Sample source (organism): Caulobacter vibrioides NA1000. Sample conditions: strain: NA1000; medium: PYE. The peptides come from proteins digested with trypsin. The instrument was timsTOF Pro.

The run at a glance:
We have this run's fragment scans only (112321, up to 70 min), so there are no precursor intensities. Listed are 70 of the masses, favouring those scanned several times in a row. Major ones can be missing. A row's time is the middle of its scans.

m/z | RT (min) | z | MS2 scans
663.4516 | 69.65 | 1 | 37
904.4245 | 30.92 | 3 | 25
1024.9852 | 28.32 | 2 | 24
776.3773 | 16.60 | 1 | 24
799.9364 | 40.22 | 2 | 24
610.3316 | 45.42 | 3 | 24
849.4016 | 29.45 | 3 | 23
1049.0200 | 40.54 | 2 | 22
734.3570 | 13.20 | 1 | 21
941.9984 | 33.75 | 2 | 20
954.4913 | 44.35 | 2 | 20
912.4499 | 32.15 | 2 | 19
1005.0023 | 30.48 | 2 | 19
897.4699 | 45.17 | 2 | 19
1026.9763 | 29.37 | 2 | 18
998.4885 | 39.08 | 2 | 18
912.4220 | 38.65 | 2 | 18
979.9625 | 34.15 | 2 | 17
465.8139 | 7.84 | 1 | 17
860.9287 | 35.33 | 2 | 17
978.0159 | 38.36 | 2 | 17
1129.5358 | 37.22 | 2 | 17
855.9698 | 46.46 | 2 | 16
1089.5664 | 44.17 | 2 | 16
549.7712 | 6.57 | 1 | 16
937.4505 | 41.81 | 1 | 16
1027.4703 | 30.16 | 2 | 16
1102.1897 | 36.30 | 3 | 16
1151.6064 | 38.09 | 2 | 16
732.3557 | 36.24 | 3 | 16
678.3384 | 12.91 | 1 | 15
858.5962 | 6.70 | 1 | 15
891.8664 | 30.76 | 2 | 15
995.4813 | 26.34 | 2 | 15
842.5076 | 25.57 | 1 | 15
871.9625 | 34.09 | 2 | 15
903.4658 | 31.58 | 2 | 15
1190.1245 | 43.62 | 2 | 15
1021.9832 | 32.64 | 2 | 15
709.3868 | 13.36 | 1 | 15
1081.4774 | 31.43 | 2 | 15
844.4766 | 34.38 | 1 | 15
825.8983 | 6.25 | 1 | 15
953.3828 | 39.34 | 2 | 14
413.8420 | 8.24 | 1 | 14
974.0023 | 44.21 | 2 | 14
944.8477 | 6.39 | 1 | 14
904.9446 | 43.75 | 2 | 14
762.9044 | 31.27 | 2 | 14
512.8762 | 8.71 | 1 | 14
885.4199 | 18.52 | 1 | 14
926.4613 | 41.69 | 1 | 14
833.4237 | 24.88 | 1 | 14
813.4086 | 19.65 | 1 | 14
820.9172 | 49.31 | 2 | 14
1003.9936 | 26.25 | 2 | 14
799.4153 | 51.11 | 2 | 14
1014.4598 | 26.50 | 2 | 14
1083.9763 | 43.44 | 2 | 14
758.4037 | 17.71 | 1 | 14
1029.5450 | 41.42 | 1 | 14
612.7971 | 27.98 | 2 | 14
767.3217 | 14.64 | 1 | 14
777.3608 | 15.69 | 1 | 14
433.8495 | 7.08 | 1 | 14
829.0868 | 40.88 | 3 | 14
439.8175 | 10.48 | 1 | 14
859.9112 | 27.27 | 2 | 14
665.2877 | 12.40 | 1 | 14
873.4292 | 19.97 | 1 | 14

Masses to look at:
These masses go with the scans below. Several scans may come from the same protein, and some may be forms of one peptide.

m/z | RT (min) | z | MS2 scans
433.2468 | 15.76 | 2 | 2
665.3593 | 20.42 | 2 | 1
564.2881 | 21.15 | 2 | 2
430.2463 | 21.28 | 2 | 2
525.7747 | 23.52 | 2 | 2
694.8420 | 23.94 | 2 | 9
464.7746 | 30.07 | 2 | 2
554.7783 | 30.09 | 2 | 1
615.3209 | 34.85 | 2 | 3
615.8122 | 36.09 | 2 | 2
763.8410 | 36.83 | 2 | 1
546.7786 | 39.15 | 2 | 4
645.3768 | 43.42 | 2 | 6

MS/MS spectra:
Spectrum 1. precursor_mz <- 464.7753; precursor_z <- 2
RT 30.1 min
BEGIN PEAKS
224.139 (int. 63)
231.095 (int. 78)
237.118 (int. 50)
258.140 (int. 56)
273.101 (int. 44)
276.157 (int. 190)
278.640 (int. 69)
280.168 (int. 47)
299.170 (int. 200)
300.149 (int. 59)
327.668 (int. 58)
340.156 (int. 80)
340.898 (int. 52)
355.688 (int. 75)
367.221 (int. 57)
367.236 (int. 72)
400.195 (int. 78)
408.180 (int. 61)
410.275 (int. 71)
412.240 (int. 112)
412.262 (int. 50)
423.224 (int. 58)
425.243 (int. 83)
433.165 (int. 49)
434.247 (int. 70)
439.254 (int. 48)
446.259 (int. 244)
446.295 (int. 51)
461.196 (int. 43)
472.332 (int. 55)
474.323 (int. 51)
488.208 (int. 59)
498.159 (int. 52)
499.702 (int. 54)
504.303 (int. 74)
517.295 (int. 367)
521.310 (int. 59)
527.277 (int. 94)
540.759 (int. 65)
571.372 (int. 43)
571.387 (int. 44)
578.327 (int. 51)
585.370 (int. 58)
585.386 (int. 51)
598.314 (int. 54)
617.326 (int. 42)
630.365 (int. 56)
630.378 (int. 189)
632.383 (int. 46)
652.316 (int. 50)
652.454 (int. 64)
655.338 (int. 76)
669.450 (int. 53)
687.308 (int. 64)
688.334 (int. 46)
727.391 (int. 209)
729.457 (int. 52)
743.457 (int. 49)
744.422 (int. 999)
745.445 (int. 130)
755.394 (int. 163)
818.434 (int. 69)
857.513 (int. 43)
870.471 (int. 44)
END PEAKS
Interpretation: ALNLAGIEK (secure, 99%)
Protein: Dihydrolipoyllysine-residue succinyltransferase component of 2-oxoglutarate dehydrogenase complex (sucB, A0A0H3C529)
Matched peaks: 276.157 y2, 446.259 y4, 517.295 y5, 630.378 y6, 744.422 y7, 857.513 y8, 299.170 b3, 727.391 y7-NH3

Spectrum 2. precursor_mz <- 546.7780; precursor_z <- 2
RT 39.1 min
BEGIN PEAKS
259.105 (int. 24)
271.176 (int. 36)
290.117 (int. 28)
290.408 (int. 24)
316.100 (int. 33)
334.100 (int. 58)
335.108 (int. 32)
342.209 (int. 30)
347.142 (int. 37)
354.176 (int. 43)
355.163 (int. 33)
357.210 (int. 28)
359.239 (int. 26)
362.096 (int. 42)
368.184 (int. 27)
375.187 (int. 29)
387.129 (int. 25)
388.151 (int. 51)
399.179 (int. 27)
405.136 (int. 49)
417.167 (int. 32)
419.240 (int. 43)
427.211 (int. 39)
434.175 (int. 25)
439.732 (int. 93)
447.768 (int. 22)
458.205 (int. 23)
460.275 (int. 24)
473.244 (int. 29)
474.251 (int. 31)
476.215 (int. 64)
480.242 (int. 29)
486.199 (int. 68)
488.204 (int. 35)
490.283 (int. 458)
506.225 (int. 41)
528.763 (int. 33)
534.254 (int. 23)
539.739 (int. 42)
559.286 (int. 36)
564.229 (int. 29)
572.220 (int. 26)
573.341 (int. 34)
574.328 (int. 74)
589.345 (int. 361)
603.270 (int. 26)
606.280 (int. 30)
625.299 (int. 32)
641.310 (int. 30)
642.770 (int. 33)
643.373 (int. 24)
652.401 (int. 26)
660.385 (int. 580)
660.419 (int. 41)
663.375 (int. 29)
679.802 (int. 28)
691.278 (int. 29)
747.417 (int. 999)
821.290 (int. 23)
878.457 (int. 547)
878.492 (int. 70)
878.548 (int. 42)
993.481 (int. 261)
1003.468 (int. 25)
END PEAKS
Interpretation: VDMSAVMALR (secure, 99%)
Protein: Dihydrolipoyllysine-residue succinyltransferase component of 2-oxoglutarate dehydrogenase complex (sucB, A0A0H3C529)
Matched peaks: 359.239 y3, 490.283 y4, 589.345 y5, 660.385 y6, 747.417 y7, 878.457 y8, 439.732 y8++, 993.481 y9, 271.176 y2-NH3, 342.209 y3-NH3, 486.199 b5-H2O, 290.117 MSA internal

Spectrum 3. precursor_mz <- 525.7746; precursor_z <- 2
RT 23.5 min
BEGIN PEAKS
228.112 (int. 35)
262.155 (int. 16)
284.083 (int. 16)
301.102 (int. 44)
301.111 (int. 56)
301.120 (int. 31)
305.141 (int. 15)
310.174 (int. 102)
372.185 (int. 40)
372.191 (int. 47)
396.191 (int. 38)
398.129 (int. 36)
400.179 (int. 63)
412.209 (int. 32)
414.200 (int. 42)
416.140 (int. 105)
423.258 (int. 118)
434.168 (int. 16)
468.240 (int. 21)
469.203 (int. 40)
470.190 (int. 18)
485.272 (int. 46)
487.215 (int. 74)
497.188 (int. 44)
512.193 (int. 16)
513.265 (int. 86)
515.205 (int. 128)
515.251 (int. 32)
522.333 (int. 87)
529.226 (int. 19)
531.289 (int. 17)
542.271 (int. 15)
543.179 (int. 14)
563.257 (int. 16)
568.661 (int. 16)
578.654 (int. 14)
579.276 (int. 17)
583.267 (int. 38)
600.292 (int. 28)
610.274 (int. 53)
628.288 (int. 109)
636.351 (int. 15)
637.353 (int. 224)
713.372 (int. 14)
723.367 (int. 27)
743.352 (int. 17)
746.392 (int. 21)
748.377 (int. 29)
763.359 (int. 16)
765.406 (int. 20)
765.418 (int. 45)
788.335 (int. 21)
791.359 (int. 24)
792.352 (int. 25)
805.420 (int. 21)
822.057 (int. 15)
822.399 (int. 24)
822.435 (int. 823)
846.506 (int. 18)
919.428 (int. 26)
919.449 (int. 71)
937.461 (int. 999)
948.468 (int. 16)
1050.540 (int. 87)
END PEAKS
Interpretation: IDGQDVIYK (secure, 99%)
Protein: Dihydrolipoyllysine-residue succinyltransferase component of 2-oxoglutarate dehydrogenase complex (sucB, A0A0H3C529)
Matched peaks: 310.174 y2, 423.258 y3, 522.333 y4, 637.353 y5, 765.418 y6, 822.435 y7, 937.461 y8, 414.200 b4, 529.226 b5, 628.288 b6, 748.377 y6-NH3, 805.420 y7-NH3, 919.449 y8-H2O, 396.191 b4-H2O, 512.193 b5-NH3, 610.274 b6-H2O, 723.367 b7-H2O, 1050.540 prec, 416.140 DGQD internal

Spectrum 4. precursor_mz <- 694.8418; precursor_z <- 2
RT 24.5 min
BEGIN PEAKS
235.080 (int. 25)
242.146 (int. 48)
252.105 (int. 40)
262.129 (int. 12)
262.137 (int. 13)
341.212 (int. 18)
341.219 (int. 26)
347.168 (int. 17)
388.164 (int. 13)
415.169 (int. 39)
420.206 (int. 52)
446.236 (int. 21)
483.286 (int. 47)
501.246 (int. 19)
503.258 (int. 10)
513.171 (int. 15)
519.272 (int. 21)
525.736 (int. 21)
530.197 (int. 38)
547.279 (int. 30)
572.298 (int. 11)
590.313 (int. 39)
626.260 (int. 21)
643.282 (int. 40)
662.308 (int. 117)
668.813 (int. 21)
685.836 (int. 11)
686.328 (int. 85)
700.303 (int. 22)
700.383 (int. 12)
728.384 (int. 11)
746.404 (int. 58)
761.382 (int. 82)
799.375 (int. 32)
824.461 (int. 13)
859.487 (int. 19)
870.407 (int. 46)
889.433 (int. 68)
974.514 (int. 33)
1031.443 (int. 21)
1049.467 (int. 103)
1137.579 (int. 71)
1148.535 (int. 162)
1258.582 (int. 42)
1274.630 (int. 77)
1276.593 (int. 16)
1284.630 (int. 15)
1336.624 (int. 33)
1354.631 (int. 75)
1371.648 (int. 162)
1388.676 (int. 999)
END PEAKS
Interpretation: NHYDIGVAVGTDK (secure, 99%)
Protein: Dihydrolipoyllysine-residue succinyltransferase component of 2-oxoglutarate dehydrogenase complex (sucB, A0A0H3C529)
Matched peaks: 262.137 y2, 420.206 y4, 519.272 y5, 590.313 y6, 746.404 y8, 859.487 y9, 974.514 y10, 1137.579 y11, 1274.630 y12, 252.105 b2, 415.169 b3, 530.197 b4, 643.282 b5, 700.303 b6, 799.375 b7, 870.407 b8, 572.298 y6-H2O, 728.384 y8-H2O, 235.080 b2-NH3, 513.171 b4-NH3, 626.260 b5-NH3, 685.836 prec-H2O++, 686.328 prec-NH3++, 1388.676 prec
Likely also present: LQVC(+57.02)QVDTVDGR, charge 2, m/z 695.34; its peaks: 341.219 b3, 347.168 y3, 446.236 y4, 501.246 b4, 547.279 y5, 662.308 y6, 761.382 y7, 889.433 y8, 1049.467 y9, 1148.535 y10, 1276.593 y11

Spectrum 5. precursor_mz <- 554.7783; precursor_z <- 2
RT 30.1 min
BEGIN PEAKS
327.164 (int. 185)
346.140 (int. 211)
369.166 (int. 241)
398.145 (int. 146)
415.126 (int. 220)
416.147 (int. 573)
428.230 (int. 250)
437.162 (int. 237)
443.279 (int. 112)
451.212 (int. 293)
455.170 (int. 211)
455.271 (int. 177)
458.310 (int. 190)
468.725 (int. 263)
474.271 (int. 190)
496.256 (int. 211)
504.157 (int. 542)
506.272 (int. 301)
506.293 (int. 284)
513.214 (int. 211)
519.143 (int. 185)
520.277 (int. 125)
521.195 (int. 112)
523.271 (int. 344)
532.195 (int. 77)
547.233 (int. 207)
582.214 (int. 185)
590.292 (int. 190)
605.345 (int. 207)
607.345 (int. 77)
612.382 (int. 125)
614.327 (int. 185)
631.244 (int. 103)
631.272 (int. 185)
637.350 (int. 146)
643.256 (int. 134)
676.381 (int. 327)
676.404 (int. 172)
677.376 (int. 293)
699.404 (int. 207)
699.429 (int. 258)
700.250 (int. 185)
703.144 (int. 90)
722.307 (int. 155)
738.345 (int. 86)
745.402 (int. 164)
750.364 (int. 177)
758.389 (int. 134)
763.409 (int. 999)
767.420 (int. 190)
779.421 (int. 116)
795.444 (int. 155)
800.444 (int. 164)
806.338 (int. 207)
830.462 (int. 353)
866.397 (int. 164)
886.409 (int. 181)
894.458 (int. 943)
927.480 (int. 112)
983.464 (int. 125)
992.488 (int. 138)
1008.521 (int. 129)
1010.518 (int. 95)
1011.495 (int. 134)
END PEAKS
Relative to scan 2, this peptide measures about 16.00 Da heavier. Shifted by that mass: scan 2's y4 to 506.272, y5 to 605.345, y6 to 676.381, y7 to 763.409, y8 to 894.458.
Interpretation: VDMSAVM(+15.99)ALR (secure, 99%)
Protein: Dihydrolipoyllysine-residue succinyltransferase component of 2-oxoglutarate dehydrogenase complex (sucB, A0A0H3C529)
Matched peaks: 506.272 y4, 605.345 y5, 676.381 y6, 763.409 y7, 894.458 y8, 346.140 b3, 612.382 y6-CH4SO, 745.402 y7-H2O

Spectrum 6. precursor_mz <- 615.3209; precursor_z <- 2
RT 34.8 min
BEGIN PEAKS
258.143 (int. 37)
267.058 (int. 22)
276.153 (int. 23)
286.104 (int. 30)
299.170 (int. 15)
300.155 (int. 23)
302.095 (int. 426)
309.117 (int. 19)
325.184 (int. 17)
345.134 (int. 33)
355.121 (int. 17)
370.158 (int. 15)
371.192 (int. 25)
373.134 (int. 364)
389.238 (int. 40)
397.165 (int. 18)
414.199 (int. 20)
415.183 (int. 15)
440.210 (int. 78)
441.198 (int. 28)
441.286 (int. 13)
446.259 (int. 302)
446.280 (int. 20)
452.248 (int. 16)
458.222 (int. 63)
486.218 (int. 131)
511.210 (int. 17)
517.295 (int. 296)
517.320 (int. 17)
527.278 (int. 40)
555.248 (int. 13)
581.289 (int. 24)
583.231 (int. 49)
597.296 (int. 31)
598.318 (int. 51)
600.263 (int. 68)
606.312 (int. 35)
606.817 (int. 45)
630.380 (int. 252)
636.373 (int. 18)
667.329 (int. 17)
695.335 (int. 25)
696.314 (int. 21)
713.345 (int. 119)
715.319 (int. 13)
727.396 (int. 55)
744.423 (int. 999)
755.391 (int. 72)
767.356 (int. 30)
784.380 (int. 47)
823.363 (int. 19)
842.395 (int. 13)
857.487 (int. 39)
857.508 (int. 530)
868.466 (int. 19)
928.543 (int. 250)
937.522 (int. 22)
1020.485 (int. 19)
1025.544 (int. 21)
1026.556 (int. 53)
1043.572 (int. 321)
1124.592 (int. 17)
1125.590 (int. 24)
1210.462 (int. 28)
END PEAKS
Compared with scan 1, the neutral mass is about 301.09 Da heavier. Recurring here: scan 1's y2, y4, y5, y6, y7 and y8. Shifted by that mass: scan 1's b3 to 600.263 (b6 here).
Interpretation: DADALNLAGIEK (secure, 99%)
Protein: Dihydrolipoyllysine-residue succinyltransferase component of 2-oxoglutarate dehydrogenase complex (sucB, A0A0H3C529)
Matched peaks: 276.153 y2, 389.238 y3, 446.259 y4, 517.295 y5, 630.380 y6, 744.423 y7, 857.508 y8, 928.543 y9, 1043.572 y10, 302.095 b3, 373.134 b4, 486.218 b5, 600.263 b6, 713.345 b7, 784.380 b8, 258.143 y2-H2O, 727.396 y7-NH3, 355.121 b4-H2O, 583.231 b6-NH3, 695.335 b7-H2O, 696.314 b7-NH3, 767.356 b8-NH3, 458.222 a5, 606.312 prec-H2O++, 299.170 ALN internal, 300.155 DAL internal, 371.192 ADAL internal, 414.199 DALN internal, 606.817 prec-H2O++ isotope

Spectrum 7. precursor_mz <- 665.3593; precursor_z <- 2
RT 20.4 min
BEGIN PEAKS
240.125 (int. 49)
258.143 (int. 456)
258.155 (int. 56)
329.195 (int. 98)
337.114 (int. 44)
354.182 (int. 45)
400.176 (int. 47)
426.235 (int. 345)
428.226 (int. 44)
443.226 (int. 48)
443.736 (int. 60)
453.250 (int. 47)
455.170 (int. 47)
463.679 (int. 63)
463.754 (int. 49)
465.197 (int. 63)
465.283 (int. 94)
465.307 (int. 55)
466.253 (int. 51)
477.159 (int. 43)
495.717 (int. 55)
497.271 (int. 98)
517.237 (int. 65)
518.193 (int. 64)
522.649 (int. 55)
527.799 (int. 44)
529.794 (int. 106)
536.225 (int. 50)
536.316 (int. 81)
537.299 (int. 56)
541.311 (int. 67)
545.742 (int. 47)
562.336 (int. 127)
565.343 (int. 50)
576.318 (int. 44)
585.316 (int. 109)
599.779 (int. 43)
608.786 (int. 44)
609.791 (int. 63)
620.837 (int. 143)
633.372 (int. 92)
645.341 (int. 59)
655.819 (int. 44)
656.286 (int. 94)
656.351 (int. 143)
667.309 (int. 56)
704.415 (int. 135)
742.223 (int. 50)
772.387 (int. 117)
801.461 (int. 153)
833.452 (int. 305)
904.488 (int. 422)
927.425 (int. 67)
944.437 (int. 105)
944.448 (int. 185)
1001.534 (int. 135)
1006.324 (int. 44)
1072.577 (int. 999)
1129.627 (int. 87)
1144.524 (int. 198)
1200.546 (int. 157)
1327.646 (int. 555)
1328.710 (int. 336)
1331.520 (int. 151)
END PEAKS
Interpretation: AEAPKPAPAAPAPAA (secure, 99%)
Protein: Dihydrolipoyllysine-residue succinyltransferase component of 2-oxoglutarate dehydrogenase complex (sucB, A0A0H3C529)
Matched peaks: 258.143 y3, 426.235 y5, 529.794 y12++, 1129.627 y13, 497.271 b5, 833.452 b9, 904.488 b10, 1001.534 b11, 1072.577 b12, 585.316 b13++, 620.837 b14++, 576.318 b6-H2O, 443.736 b10-H2O++, 656.351 prec-H2O++, 562.336 PKPAPA internal

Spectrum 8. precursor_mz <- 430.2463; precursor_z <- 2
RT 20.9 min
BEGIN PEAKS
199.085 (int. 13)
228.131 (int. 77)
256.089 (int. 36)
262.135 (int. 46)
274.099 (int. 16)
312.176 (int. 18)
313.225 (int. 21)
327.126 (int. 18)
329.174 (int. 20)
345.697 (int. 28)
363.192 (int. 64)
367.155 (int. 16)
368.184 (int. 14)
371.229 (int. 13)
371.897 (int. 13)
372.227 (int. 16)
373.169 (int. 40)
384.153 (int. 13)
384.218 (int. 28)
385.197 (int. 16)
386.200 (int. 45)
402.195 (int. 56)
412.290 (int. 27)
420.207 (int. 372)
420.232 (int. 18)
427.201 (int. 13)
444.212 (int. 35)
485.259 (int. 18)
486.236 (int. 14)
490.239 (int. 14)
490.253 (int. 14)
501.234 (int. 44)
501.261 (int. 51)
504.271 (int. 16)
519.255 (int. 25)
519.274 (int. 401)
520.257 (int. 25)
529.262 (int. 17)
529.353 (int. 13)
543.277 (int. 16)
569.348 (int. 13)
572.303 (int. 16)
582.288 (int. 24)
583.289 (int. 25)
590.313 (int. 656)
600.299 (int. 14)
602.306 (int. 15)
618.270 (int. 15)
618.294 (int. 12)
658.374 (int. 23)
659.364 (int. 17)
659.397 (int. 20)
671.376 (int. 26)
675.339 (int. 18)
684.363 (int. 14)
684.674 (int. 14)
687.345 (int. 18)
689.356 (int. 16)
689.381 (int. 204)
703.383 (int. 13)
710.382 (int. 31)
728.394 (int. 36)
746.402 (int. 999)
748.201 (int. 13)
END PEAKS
Compared with scan 4, this peptide measures about 529.19 Da lighter. The peaks in common include that scan's y2, y4, y5, y6 and y8.
Interpretation: IGVAVGTDK (secure, 99%)
Protein: Dihydrolipoyllysine-residue succinyltransferase component of 2-oxoglutarate dehydrogenase complex (sucB, A0A0H3C529)
Matched peaks: 262.135 y2, 420.207 y4, 519.274 y5, 590.313 y6, 689.381 y7, 746.402 y8, 402.195 y4-H2O, 501.261 y5-H2O, 572.303 y6-H2O, 671.376 y7-H2O, 728.394 y8-H2O, 373.169 VGTD internal

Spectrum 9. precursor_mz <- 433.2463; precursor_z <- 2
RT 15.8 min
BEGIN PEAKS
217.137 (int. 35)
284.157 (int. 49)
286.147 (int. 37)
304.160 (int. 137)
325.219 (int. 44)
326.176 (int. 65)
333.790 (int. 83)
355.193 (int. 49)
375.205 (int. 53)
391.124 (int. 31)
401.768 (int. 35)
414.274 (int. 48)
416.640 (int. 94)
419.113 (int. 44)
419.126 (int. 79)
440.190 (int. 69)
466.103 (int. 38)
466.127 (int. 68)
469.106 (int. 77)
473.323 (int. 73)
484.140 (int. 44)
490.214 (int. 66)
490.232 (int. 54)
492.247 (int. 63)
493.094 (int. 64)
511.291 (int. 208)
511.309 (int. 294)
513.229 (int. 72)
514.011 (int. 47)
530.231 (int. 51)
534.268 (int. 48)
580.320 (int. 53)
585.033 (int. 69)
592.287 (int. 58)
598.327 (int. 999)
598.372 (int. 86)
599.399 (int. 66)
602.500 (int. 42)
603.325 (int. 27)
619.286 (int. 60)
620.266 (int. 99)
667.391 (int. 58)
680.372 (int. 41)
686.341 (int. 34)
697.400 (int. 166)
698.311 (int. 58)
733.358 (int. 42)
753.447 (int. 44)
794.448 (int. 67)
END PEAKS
Interpretation: APVSPAPAR (secure, 98%)
Protein: Dihydrolipoyllysine-residue succinyltransferase component of 2-oxoglutarate dehydrogenase complex (sucB, A0A0H3C529)
Matched peaks: 511.291 y5, 598.327 y6, 697.400 y7, 794.448 y8, 355.193 b4, 326.176 y3-NH3, 580.320 y6-H2O, 680.372 y7-NH3, 284.157 PVS internal

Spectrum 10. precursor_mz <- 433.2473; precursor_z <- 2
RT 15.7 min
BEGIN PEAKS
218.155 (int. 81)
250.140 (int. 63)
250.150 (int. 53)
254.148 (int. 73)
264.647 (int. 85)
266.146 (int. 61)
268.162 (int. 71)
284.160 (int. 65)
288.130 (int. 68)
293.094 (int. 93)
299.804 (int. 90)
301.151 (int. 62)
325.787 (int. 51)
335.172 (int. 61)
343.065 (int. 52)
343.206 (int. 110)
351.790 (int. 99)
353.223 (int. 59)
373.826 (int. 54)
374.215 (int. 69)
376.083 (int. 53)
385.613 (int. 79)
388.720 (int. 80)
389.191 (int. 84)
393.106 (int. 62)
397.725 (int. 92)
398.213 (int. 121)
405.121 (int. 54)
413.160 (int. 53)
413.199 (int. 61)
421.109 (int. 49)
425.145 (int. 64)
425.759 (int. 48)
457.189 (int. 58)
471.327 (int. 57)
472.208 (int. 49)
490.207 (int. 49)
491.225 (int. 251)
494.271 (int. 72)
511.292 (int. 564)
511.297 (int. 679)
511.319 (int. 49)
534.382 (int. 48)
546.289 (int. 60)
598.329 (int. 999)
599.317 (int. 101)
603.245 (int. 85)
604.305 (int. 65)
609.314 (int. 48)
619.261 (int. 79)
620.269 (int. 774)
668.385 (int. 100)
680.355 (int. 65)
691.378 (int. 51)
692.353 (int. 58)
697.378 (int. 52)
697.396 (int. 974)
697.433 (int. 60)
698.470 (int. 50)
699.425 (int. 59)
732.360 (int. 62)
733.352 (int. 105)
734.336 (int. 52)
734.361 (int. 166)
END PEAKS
The same precursor as scan 9 and at about the same time. Recurring here: that scan's y5, y6 and y7.
Interpretation: APVSPAPAR (secure, 99%)
Protein: Dihydrolipoyllysine-residue succinyltransferase component of 2-oxoglutarate dehydrogenase complex (sucB, A0A0H3C529)
Matched peaks: 343.206 y3, 511.297 y5, 598.329 y6, 697.396 y7, 397.725 y8++, 268.162 b3, 691.378 b8, 494.271 y5-NH3, 388.720 y8-H2O++, 250.150 b3-H2O, 284.160 PVS internal

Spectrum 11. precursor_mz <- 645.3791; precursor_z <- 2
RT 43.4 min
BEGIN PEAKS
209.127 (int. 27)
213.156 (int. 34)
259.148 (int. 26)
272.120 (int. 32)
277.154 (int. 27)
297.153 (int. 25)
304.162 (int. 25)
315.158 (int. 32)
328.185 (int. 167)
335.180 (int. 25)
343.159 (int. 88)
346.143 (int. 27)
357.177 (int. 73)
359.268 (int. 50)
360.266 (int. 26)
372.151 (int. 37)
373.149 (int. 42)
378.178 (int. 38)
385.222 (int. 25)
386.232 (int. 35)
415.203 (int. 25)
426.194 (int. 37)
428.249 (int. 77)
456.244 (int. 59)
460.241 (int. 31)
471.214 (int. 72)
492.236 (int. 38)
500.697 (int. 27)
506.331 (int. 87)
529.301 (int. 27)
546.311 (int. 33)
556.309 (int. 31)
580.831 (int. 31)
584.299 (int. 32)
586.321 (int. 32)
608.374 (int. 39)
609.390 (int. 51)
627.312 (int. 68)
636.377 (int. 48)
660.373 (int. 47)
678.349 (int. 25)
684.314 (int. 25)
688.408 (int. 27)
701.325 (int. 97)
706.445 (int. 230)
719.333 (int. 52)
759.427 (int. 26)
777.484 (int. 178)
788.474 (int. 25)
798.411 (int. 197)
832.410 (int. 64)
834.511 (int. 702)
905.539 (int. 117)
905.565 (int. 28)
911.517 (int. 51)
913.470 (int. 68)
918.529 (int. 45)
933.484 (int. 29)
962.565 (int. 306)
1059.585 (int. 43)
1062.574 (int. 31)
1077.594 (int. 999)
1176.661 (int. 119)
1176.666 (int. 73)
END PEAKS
Interpretation: IVDGAGAVTFLVK (secure, 99%)
Protein: Dihydrolipoyllysine-residue succinyltransferase component of 2-oxoglutarate dehydrogenase complex (sucB, A0A0H3C529)
Matched peaks: 359.268 y3, 506.331 y4, 706.445 y6, 777.484 y7, 834.511 y8, 905.539 y9, 962.565 y10, 1077.594 y11, 1176.661 y12, 213.156 b2, 328.185 b3, 456.244 b5, 584.299 b7, 1059.585 y11-H2O, 913.470 b10-H2O, 428.249 a5, 556.309 a7, 636.377 prec-H2O++, 343.159 VDGA internal

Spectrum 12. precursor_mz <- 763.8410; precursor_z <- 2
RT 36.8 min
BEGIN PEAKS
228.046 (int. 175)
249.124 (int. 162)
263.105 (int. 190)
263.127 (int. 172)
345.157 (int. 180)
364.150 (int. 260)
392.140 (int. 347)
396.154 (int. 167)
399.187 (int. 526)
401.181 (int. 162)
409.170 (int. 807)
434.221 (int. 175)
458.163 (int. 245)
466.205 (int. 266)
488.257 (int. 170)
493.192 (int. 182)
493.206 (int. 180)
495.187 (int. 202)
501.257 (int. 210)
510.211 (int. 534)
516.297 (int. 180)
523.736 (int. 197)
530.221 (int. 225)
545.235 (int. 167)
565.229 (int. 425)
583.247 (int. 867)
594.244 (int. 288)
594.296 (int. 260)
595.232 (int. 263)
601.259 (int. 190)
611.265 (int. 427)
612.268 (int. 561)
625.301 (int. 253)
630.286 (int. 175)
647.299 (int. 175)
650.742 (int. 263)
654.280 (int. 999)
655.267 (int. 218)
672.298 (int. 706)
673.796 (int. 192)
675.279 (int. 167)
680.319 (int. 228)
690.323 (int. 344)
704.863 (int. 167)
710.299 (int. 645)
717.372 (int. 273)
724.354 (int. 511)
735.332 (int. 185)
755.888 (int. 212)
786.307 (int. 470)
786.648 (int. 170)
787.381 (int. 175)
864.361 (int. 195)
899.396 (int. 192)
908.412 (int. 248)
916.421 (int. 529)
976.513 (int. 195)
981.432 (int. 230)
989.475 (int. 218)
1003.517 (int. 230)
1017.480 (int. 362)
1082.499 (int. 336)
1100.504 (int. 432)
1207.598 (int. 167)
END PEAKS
Interpretation: EAQNSAAMLTTFNE (secure, 99%)
Protein: Dihydrolipoyllysine-residue succinyltransferase component of 2-oxoglutarate dehydrogenase complex (sucB, A0A0H3C529)
Matched peaks: 409.170 y3, 611.265 y5, 724.354 y6, 530.221 b5, 601.259 b6, 672.298 b7, 916.421 b9, 1017.480 b10, 392.140 y3-NH3, 493.192 y4-NH3, 594.244 y5-NH3, 908.412 y8-H2O, 583.247 b6-H2O, 654.280 b7-H2O, 655.267 b7-NH3, 786.307 b8-NH3, 899.396 b9-NH3, 1100.504 b11-H2O, 989.475 a10, 249.124 TF internal, 401.181 AQNS internal

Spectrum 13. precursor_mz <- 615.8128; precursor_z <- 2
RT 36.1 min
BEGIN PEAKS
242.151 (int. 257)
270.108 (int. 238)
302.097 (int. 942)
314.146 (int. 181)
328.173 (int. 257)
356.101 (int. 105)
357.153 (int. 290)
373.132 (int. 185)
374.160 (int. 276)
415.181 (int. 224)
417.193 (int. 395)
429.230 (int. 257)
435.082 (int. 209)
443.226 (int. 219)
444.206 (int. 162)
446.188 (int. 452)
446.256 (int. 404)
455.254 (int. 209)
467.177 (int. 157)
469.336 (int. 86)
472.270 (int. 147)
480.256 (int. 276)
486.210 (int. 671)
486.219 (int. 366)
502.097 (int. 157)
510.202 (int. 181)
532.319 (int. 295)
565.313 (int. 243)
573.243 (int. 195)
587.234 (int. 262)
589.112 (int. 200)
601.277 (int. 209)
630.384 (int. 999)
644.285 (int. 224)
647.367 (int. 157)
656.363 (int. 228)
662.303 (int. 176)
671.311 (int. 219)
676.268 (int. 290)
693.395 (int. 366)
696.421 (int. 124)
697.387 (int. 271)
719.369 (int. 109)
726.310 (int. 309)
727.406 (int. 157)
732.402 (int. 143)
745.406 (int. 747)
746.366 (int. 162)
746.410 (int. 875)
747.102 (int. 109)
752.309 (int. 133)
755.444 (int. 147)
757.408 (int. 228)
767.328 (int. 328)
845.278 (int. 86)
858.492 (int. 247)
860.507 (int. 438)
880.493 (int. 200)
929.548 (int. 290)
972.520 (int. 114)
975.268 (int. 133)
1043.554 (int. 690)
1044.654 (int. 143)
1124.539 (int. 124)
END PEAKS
Relative to scan 6, the neutral mass is about 0.98 Da heavier. Recurring here: that scan's b3, b4, b5, y4 and y6. Shifted by that mass: that scan's y7 to 745.406, y8 to 858.492.
Interpretation: DADALN(+0.98)LAGIEK (favoured, 70%); else other (outside chance, 30%)
Protein: Dihydrolipoyllysine-residue succinyltransferase component of 2-oxoglutarate dehydrogenase complex (sucB, A0A0H3C529), if the peptide is right
Matched peaks: 446.256 y4, 630.384 y6, 745.406 y7, 858.492 y8, 302.097 b3, 373.132 b4, 486.219 b5, 429.230 y4-NH3, 727.406 y7-H2O, 242.151 LAG internal, 415.181 DALN(+0.98) internal

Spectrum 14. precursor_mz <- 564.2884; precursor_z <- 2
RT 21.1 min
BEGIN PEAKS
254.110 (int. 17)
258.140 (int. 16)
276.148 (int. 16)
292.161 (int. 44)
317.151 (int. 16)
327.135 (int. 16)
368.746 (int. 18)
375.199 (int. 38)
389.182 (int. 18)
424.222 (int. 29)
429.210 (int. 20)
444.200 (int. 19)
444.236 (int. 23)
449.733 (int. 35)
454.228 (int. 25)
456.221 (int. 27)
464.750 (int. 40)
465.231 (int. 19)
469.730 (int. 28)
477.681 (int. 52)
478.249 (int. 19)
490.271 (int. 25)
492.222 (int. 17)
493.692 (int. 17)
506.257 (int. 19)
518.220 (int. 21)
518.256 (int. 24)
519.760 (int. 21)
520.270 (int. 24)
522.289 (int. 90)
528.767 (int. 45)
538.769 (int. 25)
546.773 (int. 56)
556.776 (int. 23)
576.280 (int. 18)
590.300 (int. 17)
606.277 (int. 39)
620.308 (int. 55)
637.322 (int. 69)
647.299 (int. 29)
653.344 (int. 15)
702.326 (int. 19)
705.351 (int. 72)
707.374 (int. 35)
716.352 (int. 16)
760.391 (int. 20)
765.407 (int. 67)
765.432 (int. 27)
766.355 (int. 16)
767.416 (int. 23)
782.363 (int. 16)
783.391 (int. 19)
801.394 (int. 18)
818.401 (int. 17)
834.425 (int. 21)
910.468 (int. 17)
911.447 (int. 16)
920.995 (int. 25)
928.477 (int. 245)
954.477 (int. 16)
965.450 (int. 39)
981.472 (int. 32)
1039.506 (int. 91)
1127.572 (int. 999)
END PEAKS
Interpretation: AQYKDVFEK (secure, 99%)
Protein: Dihydrolipoyllysine-residue succinyltransferase component of 2-oxoglutarate dehydrogenase complex (sucB, A0A0H3C529)
Matched peaks: 522.289 y4, 637.322 y5, 765.407 y6, 928.477 y7, 464.750 y7++, 528.767 y8++, 606.277 b5, 705.351 b6, 981.472 b8, 258.140 y2-H2O, 910.468 y7-H2O, 911.447 y7-NH3, 456.221 y7-NH3++, 1039.506 y8-NH3, 519.760 y8-H2O++, 834.425 b7-H2O, 1127.572 prec, 506.257 YKDV internal

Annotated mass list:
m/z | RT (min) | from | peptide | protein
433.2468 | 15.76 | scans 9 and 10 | APVSPAPAR | sucB
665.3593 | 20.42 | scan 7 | AEAPKPAPAAPAPAA | sucB
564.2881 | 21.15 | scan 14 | AQYKDVFEK | sucB
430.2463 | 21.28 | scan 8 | IGVAVGTDK | sucB
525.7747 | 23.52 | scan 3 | IDGQDVIYK | sucB
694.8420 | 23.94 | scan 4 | NHYDIGVAVGTDK | sucB
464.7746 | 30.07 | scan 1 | ALNLAGIEK | sucB
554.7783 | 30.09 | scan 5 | VDMSAVM(+15.99)ALR | sucB
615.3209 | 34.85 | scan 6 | DADALNLAGIEK | sucB
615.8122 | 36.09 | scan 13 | DADALN(+0.98)LAGIEK (uncertain) | sucB, if the peptide is right
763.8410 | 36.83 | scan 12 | EAQNSAAMLTTFNE | sucB
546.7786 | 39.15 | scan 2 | VDMSAVMALR | sucB
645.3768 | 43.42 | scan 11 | IVDGAGAVTFLVK | sucB

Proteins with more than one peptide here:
- Scans 1, 2, 3, 4, 5, 6, 7, 8, 9, 10, 11, 12 and 14: 11 peptides of Dihydrolipoyllysine-residue succinyltransferase component of 2-oxoglutarate dehydrogenase complex (sucB, A0A0H3C529). These scans cover residues 93-107, 112-120, 191-223, 253-274, 283-294 and 375-387 of its 402 residues. Scan 13 may belong here too.